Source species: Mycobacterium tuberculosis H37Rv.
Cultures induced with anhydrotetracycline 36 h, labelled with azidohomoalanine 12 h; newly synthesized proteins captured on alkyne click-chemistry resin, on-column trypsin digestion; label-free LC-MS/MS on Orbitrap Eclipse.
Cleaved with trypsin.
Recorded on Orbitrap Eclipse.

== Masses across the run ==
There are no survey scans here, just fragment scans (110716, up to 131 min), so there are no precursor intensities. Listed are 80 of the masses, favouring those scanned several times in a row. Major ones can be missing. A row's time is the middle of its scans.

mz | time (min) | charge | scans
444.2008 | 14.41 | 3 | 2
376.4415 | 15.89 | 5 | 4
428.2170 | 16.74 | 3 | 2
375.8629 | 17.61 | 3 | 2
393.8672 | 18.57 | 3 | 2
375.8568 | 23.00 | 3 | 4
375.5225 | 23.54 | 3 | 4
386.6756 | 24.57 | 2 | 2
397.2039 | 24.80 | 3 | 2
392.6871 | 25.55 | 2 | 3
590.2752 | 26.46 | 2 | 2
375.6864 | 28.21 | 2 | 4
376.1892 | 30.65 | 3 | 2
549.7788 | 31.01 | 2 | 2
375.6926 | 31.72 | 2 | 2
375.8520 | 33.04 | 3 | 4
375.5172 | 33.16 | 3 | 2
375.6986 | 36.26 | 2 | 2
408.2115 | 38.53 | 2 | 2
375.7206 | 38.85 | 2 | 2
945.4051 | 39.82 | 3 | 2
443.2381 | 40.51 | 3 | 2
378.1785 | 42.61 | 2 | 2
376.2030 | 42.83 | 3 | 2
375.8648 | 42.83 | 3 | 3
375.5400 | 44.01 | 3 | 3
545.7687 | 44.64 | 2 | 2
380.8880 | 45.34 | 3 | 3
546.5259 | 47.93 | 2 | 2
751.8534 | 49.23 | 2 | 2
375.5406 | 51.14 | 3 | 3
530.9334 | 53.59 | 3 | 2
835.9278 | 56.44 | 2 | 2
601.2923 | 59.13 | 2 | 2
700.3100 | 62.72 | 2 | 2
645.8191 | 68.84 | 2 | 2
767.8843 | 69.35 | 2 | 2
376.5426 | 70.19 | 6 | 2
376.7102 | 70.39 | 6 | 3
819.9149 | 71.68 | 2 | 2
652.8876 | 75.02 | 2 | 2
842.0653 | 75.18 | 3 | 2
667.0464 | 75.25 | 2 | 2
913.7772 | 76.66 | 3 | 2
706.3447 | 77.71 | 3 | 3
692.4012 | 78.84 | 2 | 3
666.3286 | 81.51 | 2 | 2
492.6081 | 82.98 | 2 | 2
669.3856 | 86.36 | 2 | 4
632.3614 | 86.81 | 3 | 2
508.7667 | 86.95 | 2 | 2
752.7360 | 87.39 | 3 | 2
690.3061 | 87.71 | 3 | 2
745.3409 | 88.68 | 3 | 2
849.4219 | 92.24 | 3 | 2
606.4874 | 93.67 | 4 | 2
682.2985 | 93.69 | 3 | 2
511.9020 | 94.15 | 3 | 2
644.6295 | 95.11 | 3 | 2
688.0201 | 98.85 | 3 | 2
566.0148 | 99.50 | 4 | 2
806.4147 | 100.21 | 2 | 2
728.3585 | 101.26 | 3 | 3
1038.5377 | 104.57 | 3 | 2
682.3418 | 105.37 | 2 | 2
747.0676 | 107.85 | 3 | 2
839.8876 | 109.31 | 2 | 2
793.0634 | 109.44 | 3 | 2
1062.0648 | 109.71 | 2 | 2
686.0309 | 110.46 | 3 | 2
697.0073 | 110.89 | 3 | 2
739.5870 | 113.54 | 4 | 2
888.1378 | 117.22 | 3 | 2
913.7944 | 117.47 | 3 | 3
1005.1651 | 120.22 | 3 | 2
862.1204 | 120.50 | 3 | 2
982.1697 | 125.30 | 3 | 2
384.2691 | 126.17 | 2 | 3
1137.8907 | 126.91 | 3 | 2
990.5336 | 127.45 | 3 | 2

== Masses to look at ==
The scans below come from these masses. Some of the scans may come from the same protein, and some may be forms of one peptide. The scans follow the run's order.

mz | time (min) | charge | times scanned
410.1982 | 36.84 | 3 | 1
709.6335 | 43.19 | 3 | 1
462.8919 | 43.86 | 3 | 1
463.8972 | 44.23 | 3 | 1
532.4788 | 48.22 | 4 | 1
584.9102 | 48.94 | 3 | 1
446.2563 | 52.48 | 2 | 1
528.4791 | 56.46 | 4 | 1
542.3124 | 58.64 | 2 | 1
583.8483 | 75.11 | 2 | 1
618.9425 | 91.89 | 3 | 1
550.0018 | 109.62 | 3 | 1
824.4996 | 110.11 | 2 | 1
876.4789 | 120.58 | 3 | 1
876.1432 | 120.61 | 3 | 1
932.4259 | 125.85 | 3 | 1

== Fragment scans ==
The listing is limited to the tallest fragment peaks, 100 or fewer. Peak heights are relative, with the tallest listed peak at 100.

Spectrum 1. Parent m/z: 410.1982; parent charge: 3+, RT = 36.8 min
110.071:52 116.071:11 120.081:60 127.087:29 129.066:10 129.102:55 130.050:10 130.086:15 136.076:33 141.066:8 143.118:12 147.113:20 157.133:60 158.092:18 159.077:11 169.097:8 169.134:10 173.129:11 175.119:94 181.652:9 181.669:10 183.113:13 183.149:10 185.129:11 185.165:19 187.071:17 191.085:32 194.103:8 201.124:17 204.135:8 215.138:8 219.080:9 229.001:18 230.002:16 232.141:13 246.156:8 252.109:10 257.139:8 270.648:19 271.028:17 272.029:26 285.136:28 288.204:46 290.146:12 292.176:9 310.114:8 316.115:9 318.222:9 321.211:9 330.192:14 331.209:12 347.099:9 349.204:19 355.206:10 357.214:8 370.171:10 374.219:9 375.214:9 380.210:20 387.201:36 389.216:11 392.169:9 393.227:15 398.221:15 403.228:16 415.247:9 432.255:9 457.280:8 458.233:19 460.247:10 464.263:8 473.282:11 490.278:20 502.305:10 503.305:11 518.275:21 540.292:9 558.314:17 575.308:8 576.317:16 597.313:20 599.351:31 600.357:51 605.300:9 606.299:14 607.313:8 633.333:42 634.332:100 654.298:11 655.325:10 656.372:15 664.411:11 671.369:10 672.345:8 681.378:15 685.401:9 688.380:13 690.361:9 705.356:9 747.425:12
Possible peptides:
* HFIQEDAPDR with an M+1 precursor (secure)
From: Haloalkane dehalogenase 2 (dhmA2, P9WMS1)
Peak assignments:
  175.119 y1
  290.146 y2
  387.201 y3
  194.103 y3(2+)
  458.233 y4
  285.136 b2
  398.221 b3
  655.325 b5
  158.092 y1-NH3
  370.171 y3-NH3
  380.210 b3-H2O
  257.139 a2
  316.115 int EDA
  389.216 int FIQ
  110.071 imm. H
  120.081 imm. F

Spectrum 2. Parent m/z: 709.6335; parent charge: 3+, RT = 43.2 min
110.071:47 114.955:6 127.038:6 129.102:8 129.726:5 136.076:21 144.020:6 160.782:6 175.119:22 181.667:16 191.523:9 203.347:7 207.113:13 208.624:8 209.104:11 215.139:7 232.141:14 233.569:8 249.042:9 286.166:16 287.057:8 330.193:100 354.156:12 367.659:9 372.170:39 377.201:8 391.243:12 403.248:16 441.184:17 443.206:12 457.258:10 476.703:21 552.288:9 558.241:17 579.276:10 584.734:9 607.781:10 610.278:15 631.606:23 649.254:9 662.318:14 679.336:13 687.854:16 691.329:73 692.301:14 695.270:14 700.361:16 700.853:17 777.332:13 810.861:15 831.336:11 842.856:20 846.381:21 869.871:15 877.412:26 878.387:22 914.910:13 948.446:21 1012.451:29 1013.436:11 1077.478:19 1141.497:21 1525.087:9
Possible peptides:
* AYHAMSSTHEANTM[Oxidation]AMMAR (probable)
From: ESAT-6-like protein EsxH (esxH, P9WNK3)
Peak assignments:
  175.119 y1
  377.201 y3
  579.276 y5
  1012.451 y9
  1141.497 y10
  777.332 y14(2+)
  842.856 y15(2+)
  878.387 y16(2+)
  631.606 y17(3+)
  372.170 b3
  443.206 b4
  558.241 b10(2+)
  662.318 y6-CH4SO
  877.412 y8-CH4SO
  948.446 y9-CH4SO
  810.861 y15-CH4SO(2+)
  846.381 y16-CH4SO(2+)
  869.871 y16-NH3(2+)
  354.156 b3-H2O
  831.336 b8-H2O
  584.734 b11-H2O(2+)
  692.301 b13-H2O(2+)
  207.113 a2
  110.071 imm. H
  136.076 imm. Y

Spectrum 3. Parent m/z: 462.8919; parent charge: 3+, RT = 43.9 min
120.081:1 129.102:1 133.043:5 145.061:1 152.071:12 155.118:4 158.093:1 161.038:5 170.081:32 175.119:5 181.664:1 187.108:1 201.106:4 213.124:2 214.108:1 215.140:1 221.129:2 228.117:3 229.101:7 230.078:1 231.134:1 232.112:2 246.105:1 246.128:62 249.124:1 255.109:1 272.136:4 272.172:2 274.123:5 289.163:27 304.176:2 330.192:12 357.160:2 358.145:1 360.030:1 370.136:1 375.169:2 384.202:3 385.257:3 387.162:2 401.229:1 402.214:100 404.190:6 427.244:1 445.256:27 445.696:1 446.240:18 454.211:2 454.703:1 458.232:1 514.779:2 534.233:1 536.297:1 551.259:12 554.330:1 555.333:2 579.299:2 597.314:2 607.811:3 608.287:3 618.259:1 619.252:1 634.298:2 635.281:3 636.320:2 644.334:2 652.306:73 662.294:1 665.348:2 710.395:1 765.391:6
Possible peptides:
* DGGEIRN[Deamidated]GSDLPR (probable)
From: Conserved protein (Rv3075c, I6YF40)
Peak assignments:
  175.119 y1
  272.172 y2
  385.257 y3
  644.334 y6
  458.232 y8(2+)
  514.779 y9(2+)
  579.299 y10(2+)
  607.811 y11(2+)
  636.320 y12(2+)
  230.078 b3
  158.093 y1-NH3
  145.061 a2

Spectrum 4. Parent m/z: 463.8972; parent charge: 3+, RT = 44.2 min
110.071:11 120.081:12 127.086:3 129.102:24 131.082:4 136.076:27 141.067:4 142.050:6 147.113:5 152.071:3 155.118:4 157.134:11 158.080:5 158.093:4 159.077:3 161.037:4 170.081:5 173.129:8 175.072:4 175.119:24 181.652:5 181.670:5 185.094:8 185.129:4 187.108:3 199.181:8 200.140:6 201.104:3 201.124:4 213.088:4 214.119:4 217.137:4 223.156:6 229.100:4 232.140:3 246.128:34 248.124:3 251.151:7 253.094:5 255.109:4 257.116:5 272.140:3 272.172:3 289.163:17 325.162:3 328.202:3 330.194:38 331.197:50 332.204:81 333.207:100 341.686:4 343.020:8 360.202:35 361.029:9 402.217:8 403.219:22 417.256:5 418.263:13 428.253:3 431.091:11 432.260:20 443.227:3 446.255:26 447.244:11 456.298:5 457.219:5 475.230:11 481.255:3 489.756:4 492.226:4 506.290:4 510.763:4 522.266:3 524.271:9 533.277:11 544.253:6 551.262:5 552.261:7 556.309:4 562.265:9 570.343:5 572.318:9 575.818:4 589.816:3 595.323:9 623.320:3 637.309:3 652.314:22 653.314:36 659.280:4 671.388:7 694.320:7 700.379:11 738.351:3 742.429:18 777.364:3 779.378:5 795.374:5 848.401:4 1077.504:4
Possible peptides:
* HLVGDDGTYVSAR (secure)
From: pH-sensitive adenylate cyclase Rv1264 (Rv1264, P9WMU9)
Peak assignments:
  175.119 y1
  432.260 y4
  595.323 y5
  492.226 y9(2+)
  251.151 b2
  522.266 b5
  694.320 b7
  795.374 b8
  158.093 y1-NH3
  289.163 y5-H2O(2+)
  332.204 b3-H2O
  777.364 b8-H2O
  223.156 a2
  110.071 imm. H
  136.076 imm. Y
Likely also present: AKQDLLDHGSIDSDGQR (4+, m/z 464.48): b2 200.140, b3 328.202, y3 360.202, b4 443.227, y4 475.230, b5 556.309

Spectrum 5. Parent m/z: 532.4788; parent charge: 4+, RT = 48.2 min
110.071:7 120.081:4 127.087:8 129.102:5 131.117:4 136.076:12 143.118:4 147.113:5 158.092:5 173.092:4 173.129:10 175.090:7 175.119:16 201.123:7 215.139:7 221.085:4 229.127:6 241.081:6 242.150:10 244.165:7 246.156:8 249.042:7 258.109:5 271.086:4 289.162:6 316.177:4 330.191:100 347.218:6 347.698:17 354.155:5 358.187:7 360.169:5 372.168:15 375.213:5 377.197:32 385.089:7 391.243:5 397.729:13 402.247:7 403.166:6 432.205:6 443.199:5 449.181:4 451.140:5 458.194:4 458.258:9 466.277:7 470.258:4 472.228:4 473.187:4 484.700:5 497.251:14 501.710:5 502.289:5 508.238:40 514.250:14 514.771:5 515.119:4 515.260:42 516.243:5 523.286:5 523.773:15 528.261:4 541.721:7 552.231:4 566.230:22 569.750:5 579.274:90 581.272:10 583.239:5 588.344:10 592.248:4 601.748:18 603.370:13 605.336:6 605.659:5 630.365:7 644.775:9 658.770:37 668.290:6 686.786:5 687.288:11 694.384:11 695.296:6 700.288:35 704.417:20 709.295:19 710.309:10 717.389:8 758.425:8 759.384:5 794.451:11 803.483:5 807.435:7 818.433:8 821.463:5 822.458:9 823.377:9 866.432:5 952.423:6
The same neutral mass as scan 2, at another charge, but 5 min later. A modification may sit on another residue here, which would move the fragments between the two sites. The peaks in common include that scan's b3, b4, y1, y3 and y5.
Possible peptides:
* AYHAM[Oxidation]SSTHEANTMAMMAR (secure)
From: ESAT-6-like protein EsxH (esxH, P9WNK3)
Peak assignments:
  175.119 y1
  246.156 y2
  377.197 y3
  508.238 y4
  579.274 y5
  710.309 y6
  372.168 b3
  443.199 b4
  501.710 b9(2+)
  566.230 b10(2+)
  601.748 b11(2+)
  658.770 b12(2+)
  709.295 b13(2+)
  158.092 y1-NH3
  229.127 y2-NH3
  360.169 y3-NH3
  354.155 b3-H2O
  700.288 b13-H2O(2+)
  110.071 imm. H
  136.076 imm. Y

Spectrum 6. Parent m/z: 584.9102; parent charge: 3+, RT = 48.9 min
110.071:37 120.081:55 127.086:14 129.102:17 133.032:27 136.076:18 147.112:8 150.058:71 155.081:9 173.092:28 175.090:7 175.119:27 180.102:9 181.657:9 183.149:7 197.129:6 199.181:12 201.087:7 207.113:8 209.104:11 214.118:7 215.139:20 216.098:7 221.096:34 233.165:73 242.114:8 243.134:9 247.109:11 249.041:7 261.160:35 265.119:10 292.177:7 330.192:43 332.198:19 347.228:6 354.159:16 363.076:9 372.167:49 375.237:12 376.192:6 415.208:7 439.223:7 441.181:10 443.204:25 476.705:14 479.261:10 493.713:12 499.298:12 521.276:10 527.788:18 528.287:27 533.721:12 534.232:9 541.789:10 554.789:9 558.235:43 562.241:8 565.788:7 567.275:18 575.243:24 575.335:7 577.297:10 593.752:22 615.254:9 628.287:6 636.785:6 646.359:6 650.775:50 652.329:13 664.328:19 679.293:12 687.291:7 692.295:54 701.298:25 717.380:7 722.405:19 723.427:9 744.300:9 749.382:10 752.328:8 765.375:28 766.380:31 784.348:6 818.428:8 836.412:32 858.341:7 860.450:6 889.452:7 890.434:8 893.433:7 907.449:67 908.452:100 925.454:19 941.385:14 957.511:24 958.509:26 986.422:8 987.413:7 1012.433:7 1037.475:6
Relative to scan 2, this peptide measures about 374.17 Da lighter. Shared peaks include that scan's b3, b4 and b10(2+).
Possible peptides:
* AYHAMSSTHEANTMAM (secure)
From: ESAT-6-like protein EsxH (esxH, P9WNK3)
Peak assignments:
  150.058 y1
  221.096 y2
  372.167 b3
  443.204 b4
  986.422 b9
  493.713 b9(2+)
  558.235 b10(2+)
  593.752 b11(2+)
  650.775 b12(2+)
  701.298 b13(2+)
  987.413 y9-H2O
  354.159 b3-H2O
  692.295 b13-H2O(2+)
  207.113 a2
  415.208 a4
  110.071 imm. H
  136.076 imm. Y

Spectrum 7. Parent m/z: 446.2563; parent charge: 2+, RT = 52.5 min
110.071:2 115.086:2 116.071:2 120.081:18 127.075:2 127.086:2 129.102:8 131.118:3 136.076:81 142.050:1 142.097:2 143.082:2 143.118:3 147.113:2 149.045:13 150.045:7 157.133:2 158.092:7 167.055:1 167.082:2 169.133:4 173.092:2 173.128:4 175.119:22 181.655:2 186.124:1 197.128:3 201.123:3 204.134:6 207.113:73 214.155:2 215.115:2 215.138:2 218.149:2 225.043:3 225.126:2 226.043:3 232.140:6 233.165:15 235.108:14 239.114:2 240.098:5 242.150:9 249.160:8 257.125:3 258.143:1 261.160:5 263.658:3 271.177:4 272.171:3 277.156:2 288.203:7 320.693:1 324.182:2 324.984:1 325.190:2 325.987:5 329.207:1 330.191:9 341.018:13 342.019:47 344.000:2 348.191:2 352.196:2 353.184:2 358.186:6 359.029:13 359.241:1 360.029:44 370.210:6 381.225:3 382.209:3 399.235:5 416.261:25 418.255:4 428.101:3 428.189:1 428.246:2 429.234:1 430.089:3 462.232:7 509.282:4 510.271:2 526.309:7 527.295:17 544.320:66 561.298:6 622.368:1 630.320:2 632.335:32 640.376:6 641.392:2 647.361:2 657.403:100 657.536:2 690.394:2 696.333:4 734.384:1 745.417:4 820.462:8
Possible peptides:
* SFIQQIR (secure)
From: HTH-type transcriptional regulator AldR (aldR, O33321)
Peak assignments:
  175.119 y1
  288.203 y2
  416.261 y3
  544.320 y4
  657.403 y5
  329.207 y5(2+)
  235.108 b2
  348.191 b3
  158.092 y1-NH3
  271.177 y2-NH3
  399.235 y3-NH3
  526.309 y4-H2O
  527.295 y4-NH3
  640.376 y5-NH3
  320.693 y5-NH3(2+)
  207.113 a2
  214.155 int IQ-CO
  233.165 int FI-CO
  242.150 int IQ
  257.125 int QQ
  261.160 int FI
  370.210 int IQQ
  120.081 imm. F

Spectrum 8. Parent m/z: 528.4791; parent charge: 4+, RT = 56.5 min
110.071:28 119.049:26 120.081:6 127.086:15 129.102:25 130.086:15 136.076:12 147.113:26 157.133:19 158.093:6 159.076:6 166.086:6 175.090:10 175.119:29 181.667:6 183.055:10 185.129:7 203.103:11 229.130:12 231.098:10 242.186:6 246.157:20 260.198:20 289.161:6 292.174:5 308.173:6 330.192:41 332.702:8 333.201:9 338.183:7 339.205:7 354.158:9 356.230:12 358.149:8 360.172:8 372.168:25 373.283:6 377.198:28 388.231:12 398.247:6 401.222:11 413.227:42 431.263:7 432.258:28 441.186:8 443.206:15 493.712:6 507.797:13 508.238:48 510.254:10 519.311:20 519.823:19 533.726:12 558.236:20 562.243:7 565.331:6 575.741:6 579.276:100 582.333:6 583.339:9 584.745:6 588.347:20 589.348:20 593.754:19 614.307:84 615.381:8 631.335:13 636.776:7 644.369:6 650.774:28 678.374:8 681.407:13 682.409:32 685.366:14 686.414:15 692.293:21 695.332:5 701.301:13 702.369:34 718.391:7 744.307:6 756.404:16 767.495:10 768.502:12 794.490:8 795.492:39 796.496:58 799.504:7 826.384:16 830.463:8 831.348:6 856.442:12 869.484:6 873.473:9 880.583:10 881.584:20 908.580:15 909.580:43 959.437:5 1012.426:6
Compared with scan 2, this peptide measures about 15.99 Da lighter. Recurring here: that scan's b3, b4, b10(2+), y1, y3 and y5.
Possible peptides:
* AYHAMSSTHEANTMAMMAR (secure)
From: ESAT-6-like protein EsxH (esxH, P9WNK3)
Peak assignments:
  175.119 y1
  246.157 y2
  377.198 y3
  508.238 y4
  579.276 y5
  372.168 b3
  443.206 b4
  493.712 b9(2+)
  558.236 b10(2+)
  593.754 b11(2+)
  650.774 b12(2+)
  701.301 b13(2+)
  158.093 y1-NH3
  229.130 y2-NH3
  360.172 y3-NH3
  562.243 y5-NH3
  354.158 b3-H2O
  831.348 b8-H2O
  584.745 b11-H2O(2+)
  692.293 b13-H2O(2+)
  110.071 imm. H
  136.076 imm. Y
Likely also present: RQPVTVLLK (2+, m/z 527.34): y1 147.113, y2 260.198, y3 373.283, b5 582.333, b6 681.407, b7 794.490

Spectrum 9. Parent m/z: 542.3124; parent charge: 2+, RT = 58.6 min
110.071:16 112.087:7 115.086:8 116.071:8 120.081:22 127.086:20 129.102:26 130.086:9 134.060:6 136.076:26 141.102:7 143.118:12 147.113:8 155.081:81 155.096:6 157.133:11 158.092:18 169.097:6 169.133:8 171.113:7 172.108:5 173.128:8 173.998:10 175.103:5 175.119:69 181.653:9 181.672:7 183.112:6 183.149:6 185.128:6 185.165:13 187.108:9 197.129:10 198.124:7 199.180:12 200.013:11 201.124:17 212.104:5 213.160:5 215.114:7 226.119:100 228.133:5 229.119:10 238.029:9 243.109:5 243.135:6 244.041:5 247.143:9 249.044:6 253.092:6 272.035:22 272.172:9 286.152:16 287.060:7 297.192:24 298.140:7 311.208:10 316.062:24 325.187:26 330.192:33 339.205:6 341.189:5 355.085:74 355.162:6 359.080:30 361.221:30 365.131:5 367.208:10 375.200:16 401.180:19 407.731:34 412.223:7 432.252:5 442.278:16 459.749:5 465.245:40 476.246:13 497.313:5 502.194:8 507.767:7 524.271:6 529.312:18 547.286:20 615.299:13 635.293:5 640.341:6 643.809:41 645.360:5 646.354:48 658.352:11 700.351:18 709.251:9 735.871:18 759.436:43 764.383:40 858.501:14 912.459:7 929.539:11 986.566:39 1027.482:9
Possible peptides:
* PGAVLVADSVR (secure)
From: pH-sensitive adenylate cyclase Rv1264 (Rv1264, P9WMU9)
Peak assignments:
  175.119 y1
  361.221 y3
  476.246 y4
  547.286 y5
  646.354 y6
  759.436 y7
  858.501 y8
  929.539 y9
  986.566 y10
  155.081 b2
  226.119 b3
  325.187 b4
  158.092 y1-NH3
  127.086 a2
  198.124 a3
  297.192 a4
  228.133 int GAV
  112.087 imm. R-NH3

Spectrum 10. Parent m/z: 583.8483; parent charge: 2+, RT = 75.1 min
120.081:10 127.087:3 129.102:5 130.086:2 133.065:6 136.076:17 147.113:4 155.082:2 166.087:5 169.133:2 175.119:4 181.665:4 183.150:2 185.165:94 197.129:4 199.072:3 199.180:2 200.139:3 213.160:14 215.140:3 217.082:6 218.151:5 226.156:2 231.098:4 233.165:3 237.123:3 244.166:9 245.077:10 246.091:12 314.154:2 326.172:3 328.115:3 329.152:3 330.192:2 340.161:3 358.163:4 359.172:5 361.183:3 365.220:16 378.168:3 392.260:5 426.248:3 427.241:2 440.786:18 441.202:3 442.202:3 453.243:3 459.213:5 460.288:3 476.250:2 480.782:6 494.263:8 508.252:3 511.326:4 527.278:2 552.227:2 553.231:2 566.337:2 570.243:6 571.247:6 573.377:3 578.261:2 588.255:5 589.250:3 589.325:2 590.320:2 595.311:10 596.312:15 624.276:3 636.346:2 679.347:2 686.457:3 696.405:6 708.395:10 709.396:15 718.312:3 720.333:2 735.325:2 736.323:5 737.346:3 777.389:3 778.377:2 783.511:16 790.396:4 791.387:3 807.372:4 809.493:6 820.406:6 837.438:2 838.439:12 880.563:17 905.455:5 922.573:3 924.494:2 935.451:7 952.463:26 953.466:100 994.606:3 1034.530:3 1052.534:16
Possible peptides:
* ATNPPLLLATR (probable)
From: pH-sensitive adenylate cyclase Rv1264 (Rv1264, P9WMU9)
Peak assignments:
  175.119 y1
  460.288 y4
  573.377 y5
  686.457 y6
  783.511 y7
  392.260 y7(2+)
  880.563 y8
  440.786 y8(2+)
  994.606 y9
  155.082 b2-H2O
Likely also present: MNIIANPGIPK (2+, m/z 584.33): y1 147.113, y2 244.166, b2 246.091, y5 511.326, y7 696.405, y8 809.493, y9 922.573, b9 924.494

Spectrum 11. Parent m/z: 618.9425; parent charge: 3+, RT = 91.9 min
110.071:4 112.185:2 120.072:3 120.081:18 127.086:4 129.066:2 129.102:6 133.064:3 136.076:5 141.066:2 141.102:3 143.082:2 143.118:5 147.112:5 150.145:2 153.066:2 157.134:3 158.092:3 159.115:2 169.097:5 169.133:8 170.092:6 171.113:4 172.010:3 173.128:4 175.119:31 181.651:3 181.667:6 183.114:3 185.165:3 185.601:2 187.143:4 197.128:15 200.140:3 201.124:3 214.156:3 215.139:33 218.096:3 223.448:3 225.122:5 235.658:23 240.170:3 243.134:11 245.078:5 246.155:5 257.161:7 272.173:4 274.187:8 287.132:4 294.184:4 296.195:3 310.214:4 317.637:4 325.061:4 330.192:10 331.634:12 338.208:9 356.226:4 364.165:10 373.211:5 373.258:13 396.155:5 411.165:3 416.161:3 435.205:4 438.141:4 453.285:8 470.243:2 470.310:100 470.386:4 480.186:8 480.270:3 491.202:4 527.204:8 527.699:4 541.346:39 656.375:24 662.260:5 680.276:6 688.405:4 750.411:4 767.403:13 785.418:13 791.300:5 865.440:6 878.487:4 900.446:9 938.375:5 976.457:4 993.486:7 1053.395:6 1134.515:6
Possible peptides: not identified

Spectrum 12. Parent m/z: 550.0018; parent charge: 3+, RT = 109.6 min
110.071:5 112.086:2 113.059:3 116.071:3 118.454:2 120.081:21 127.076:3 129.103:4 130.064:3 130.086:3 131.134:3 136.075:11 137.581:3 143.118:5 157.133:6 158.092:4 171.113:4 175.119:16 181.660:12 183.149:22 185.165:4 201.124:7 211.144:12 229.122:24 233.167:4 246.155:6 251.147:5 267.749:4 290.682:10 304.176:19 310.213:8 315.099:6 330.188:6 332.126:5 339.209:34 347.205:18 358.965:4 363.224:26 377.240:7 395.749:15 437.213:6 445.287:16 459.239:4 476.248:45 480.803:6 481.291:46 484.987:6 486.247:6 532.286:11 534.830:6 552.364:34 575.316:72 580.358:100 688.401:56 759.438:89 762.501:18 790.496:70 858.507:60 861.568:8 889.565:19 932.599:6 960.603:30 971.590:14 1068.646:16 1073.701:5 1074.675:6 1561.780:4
Possible peptides:
* RLPNVPIVALVETAR (secure)
From: Conserved protein (Rv3075c, I6YF40)
Peak assignments:
  175.119 y1
  246.155 y2
  347.205 y3
  476.248 y4
  575.316 y5
  688.401 y6
  759.438 y7
  858.507 y8
  971.590 y9
  1068.646 y10
  534.830 y10(2+)
  481.291 b4
  580.358 b5
  290.682 b5(2+)
  339.209 b6(2+)
  790.496 b7
  395.749 b7(2+)
  889.565 b8
  445.287 b8(2+)
  960.603 b9
  480.803 b9(2+)
  158.092 y1-NH3
  552.364 a5
  762.501 a7
  861.568 a8
  143.118 int VA-CO
  171.113 int VA
  183.149 int LP-CO
  211.144 int LP
  310.213 int VPI
  112.086 imm. R-NH3

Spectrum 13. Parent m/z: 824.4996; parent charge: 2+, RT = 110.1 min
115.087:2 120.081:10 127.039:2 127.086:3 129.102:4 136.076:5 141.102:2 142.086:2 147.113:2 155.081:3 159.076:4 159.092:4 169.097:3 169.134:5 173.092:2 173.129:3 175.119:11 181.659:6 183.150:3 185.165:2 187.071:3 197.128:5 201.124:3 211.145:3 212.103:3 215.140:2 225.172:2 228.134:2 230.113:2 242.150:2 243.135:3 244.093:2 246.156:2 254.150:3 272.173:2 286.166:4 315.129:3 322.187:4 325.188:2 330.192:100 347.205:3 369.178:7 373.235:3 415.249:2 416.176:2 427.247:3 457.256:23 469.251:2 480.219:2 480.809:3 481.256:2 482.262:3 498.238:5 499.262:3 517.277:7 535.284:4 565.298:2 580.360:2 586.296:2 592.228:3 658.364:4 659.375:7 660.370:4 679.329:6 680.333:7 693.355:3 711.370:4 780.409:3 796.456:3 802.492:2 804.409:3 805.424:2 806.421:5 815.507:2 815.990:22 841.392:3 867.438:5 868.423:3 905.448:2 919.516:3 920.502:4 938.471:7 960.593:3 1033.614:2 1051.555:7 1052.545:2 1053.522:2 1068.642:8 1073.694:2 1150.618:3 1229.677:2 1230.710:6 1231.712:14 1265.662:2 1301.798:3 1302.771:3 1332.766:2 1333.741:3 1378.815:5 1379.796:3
Same neutral mass as scan 12, at another charge and at about the same time. The peaks in common include that scan's b5, b9, b9(2+), y1, y2, y3 and y10.
Possible peptides:
* RLPNVPIVALVETAR (probable)
From: Conserved protein (Rv3075c, I6YF40)
Peak assignments:
  175.119 y1
  246.156 y2
  347.205 y3
  1068.642 y10
  1378.815 y13
  580.360 b5
  960.593 b9
  480.809 b9(2+)
  1073.694 b10
  1301.798 b12
  815.507 prec-H2O(2+)
  815.990 prec-NH3(2+)

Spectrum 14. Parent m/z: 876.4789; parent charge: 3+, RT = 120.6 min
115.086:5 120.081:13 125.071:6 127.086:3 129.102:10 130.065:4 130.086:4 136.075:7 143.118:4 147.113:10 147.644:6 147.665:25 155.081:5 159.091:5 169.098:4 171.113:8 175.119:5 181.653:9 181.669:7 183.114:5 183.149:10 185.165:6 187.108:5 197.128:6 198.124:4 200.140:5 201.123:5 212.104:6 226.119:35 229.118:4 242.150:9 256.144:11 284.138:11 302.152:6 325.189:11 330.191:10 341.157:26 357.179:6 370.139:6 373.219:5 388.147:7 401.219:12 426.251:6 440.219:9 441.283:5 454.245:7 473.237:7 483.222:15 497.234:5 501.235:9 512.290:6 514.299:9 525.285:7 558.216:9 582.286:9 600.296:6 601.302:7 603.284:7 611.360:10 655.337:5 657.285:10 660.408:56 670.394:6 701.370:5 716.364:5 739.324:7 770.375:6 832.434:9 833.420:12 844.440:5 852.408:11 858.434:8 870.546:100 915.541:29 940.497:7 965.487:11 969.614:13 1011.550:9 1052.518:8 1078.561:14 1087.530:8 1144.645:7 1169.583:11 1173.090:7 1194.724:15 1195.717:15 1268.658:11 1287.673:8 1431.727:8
Possible peptides:
* GDNTLVQFEITVDPQVPLPGFVLK with an M+1 precursor (probable)
From: Conserved protein (Rv0854, I6X9Y7)
Peak assignments:
  147.113 y1
  660.408 y6
  870.546 y8
  969.614 y9
  1194.724 y11
  388.147 b4
  501.235 b5
  600.296 b6
  129.102 y1-H2O
  130.086 y1-NH3
  370.139 b4-H2O
  483.222 b5-H2O
  582.286 b6-H2O
  473.237 a5
  302.152 int PGF
  325.189 int PQV
  401.219 int PGFV
  512.290 int PLPGF
  514.299 int PGFVL
  611.360 int PLPGFV
  120.081 imm. F
  601.302 b6 13C
  1195.717 y11 13C

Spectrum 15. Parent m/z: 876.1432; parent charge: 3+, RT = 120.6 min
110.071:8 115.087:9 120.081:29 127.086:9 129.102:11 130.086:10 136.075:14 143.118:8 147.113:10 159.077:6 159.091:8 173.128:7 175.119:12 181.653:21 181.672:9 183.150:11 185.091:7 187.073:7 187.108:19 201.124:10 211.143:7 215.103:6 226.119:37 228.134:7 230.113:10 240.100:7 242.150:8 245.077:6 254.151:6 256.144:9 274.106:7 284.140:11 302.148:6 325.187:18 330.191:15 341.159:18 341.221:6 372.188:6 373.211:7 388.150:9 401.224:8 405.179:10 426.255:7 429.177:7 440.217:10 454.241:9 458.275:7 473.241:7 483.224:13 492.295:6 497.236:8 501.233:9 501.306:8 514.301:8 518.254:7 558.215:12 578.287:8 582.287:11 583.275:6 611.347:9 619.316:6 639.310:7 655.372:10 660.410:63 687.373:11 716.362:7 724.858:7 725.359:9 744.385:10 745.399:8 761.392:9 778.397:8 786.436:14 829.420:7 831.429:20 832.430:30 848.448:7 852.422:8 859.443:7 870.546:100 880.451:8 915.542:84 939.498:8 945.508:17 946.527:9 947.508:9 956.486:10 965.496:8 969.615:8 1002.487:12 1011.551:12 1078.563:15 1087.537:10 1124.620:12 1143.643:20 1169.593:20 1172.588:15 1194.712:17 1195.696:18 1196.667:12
Possible peptides:
* GDNTLVQFEITVDPQVPLPGFVLK (probable)
From: Conserved protein (Rv0854, I6X9Y7)
Peak assignments:
  147.113 y1
  660.410 y6
  870.546 y8
  969.615 y9
  1194.712 y11
  655.372 y12(2+)
  388.150 b4
  501.233 b5
  129.102 y1-H2O
  130.086 y1-NH3
  483.224 b5-H2O
  582.287 b6-H2O
  583.275 b6-NH3
  302.148 int PGF
  325.187 int PQV
  341.221 int LVQ
  405.179 int QFE
  440.217 int VDPQ
  514.301 int PGFVL
  120.081 imm. F

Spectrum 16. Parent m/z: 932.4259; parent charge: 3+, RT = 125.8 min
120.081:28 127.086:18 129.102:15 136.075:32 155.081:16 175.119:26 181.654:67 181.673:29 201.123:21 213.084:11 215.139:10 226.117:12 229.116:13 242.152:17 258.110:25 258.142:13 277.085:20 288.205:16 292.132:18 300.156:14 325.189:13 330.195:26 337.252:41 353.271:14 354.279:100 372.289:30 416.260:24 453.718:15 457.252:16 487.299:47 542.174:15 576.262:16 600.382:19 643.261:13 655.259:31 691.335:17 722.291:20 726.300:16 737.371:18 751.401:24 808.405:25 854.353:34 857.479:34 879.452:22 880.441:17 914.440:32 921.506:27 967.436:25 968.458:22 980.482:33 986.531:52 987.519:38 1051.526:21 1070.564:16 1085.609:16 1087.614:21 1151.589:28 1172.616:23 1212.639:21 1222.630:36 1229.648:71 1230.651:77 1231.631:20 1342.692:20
Possible peptides: unknown

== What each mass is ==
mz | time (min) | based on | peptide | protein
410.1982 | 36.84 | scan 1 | HFIQEDAPDR with an M+1 precursor | dhmA2
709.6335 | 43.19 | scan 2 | AYHAMSSTHEANTM[Oxidation]AMMAR | esxH
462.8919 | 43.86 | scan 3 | DGGEIRN[Deamidated]GSDLPR | Conserved protein (I6YF40)
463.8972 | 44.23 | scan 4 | HLVGDDGTYVSAR | Rv1264
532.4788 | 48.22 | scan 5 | AYHAM[Oxidation]SSTHEANTMAMMAR | esxH
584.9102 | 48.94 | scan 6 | AYHAMSSTHEANTMAM | esxH
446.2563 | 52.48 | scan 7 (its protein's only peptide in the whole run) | SFIQQIR | aldR (rests on one peptide)
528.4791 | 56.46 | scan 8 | AYHAMSSTHEANTMAMMAR | esxH
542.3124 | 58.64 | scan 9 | PGAVLVADSVR | Rv1264
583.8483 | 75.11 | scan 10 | ATNPPLLLATR | Rv1264
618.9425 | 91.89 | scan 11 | unknown | -
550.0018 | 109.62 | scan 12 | RLPNVPIVALVETAR | Conserved protein (I6YF40)
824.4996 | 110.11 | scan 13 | RLPNVPIVALVETAR | Conserved protein (I6YF40)
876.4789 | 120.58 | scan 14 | GDNTLVQFEITVDPQVPLPGFVLK with an M+1 precursor | Conserved protein (I6X9Y7)
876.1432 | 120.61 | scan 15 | GDNTLVQFEITVDPQVPLPGFVLK | Conserved protein (I6X9Y7)
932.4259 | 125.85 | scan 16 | unknown | -

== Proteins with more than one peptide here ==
- Scans 2, 5, 6 and 8: 2 peptides of ESAT-6-like protein EsxH (esxH, P9WNK3). These scans cover residues 68-86 of its 96 residues.
- Scans 3, 12 and 13: 2 peptides of Conserved protein (Rv3075c, I6YF40). These scans cover residues 125-139 and 258-270 of its 307 residues.
- Scans 4, 9 and 10: 3 peptides of pH-sensitive adenylate cyclase Rv1264 (Rv1264, P9WMU9). These scans cover residues 47-70 and 330-340 of its 397 residues.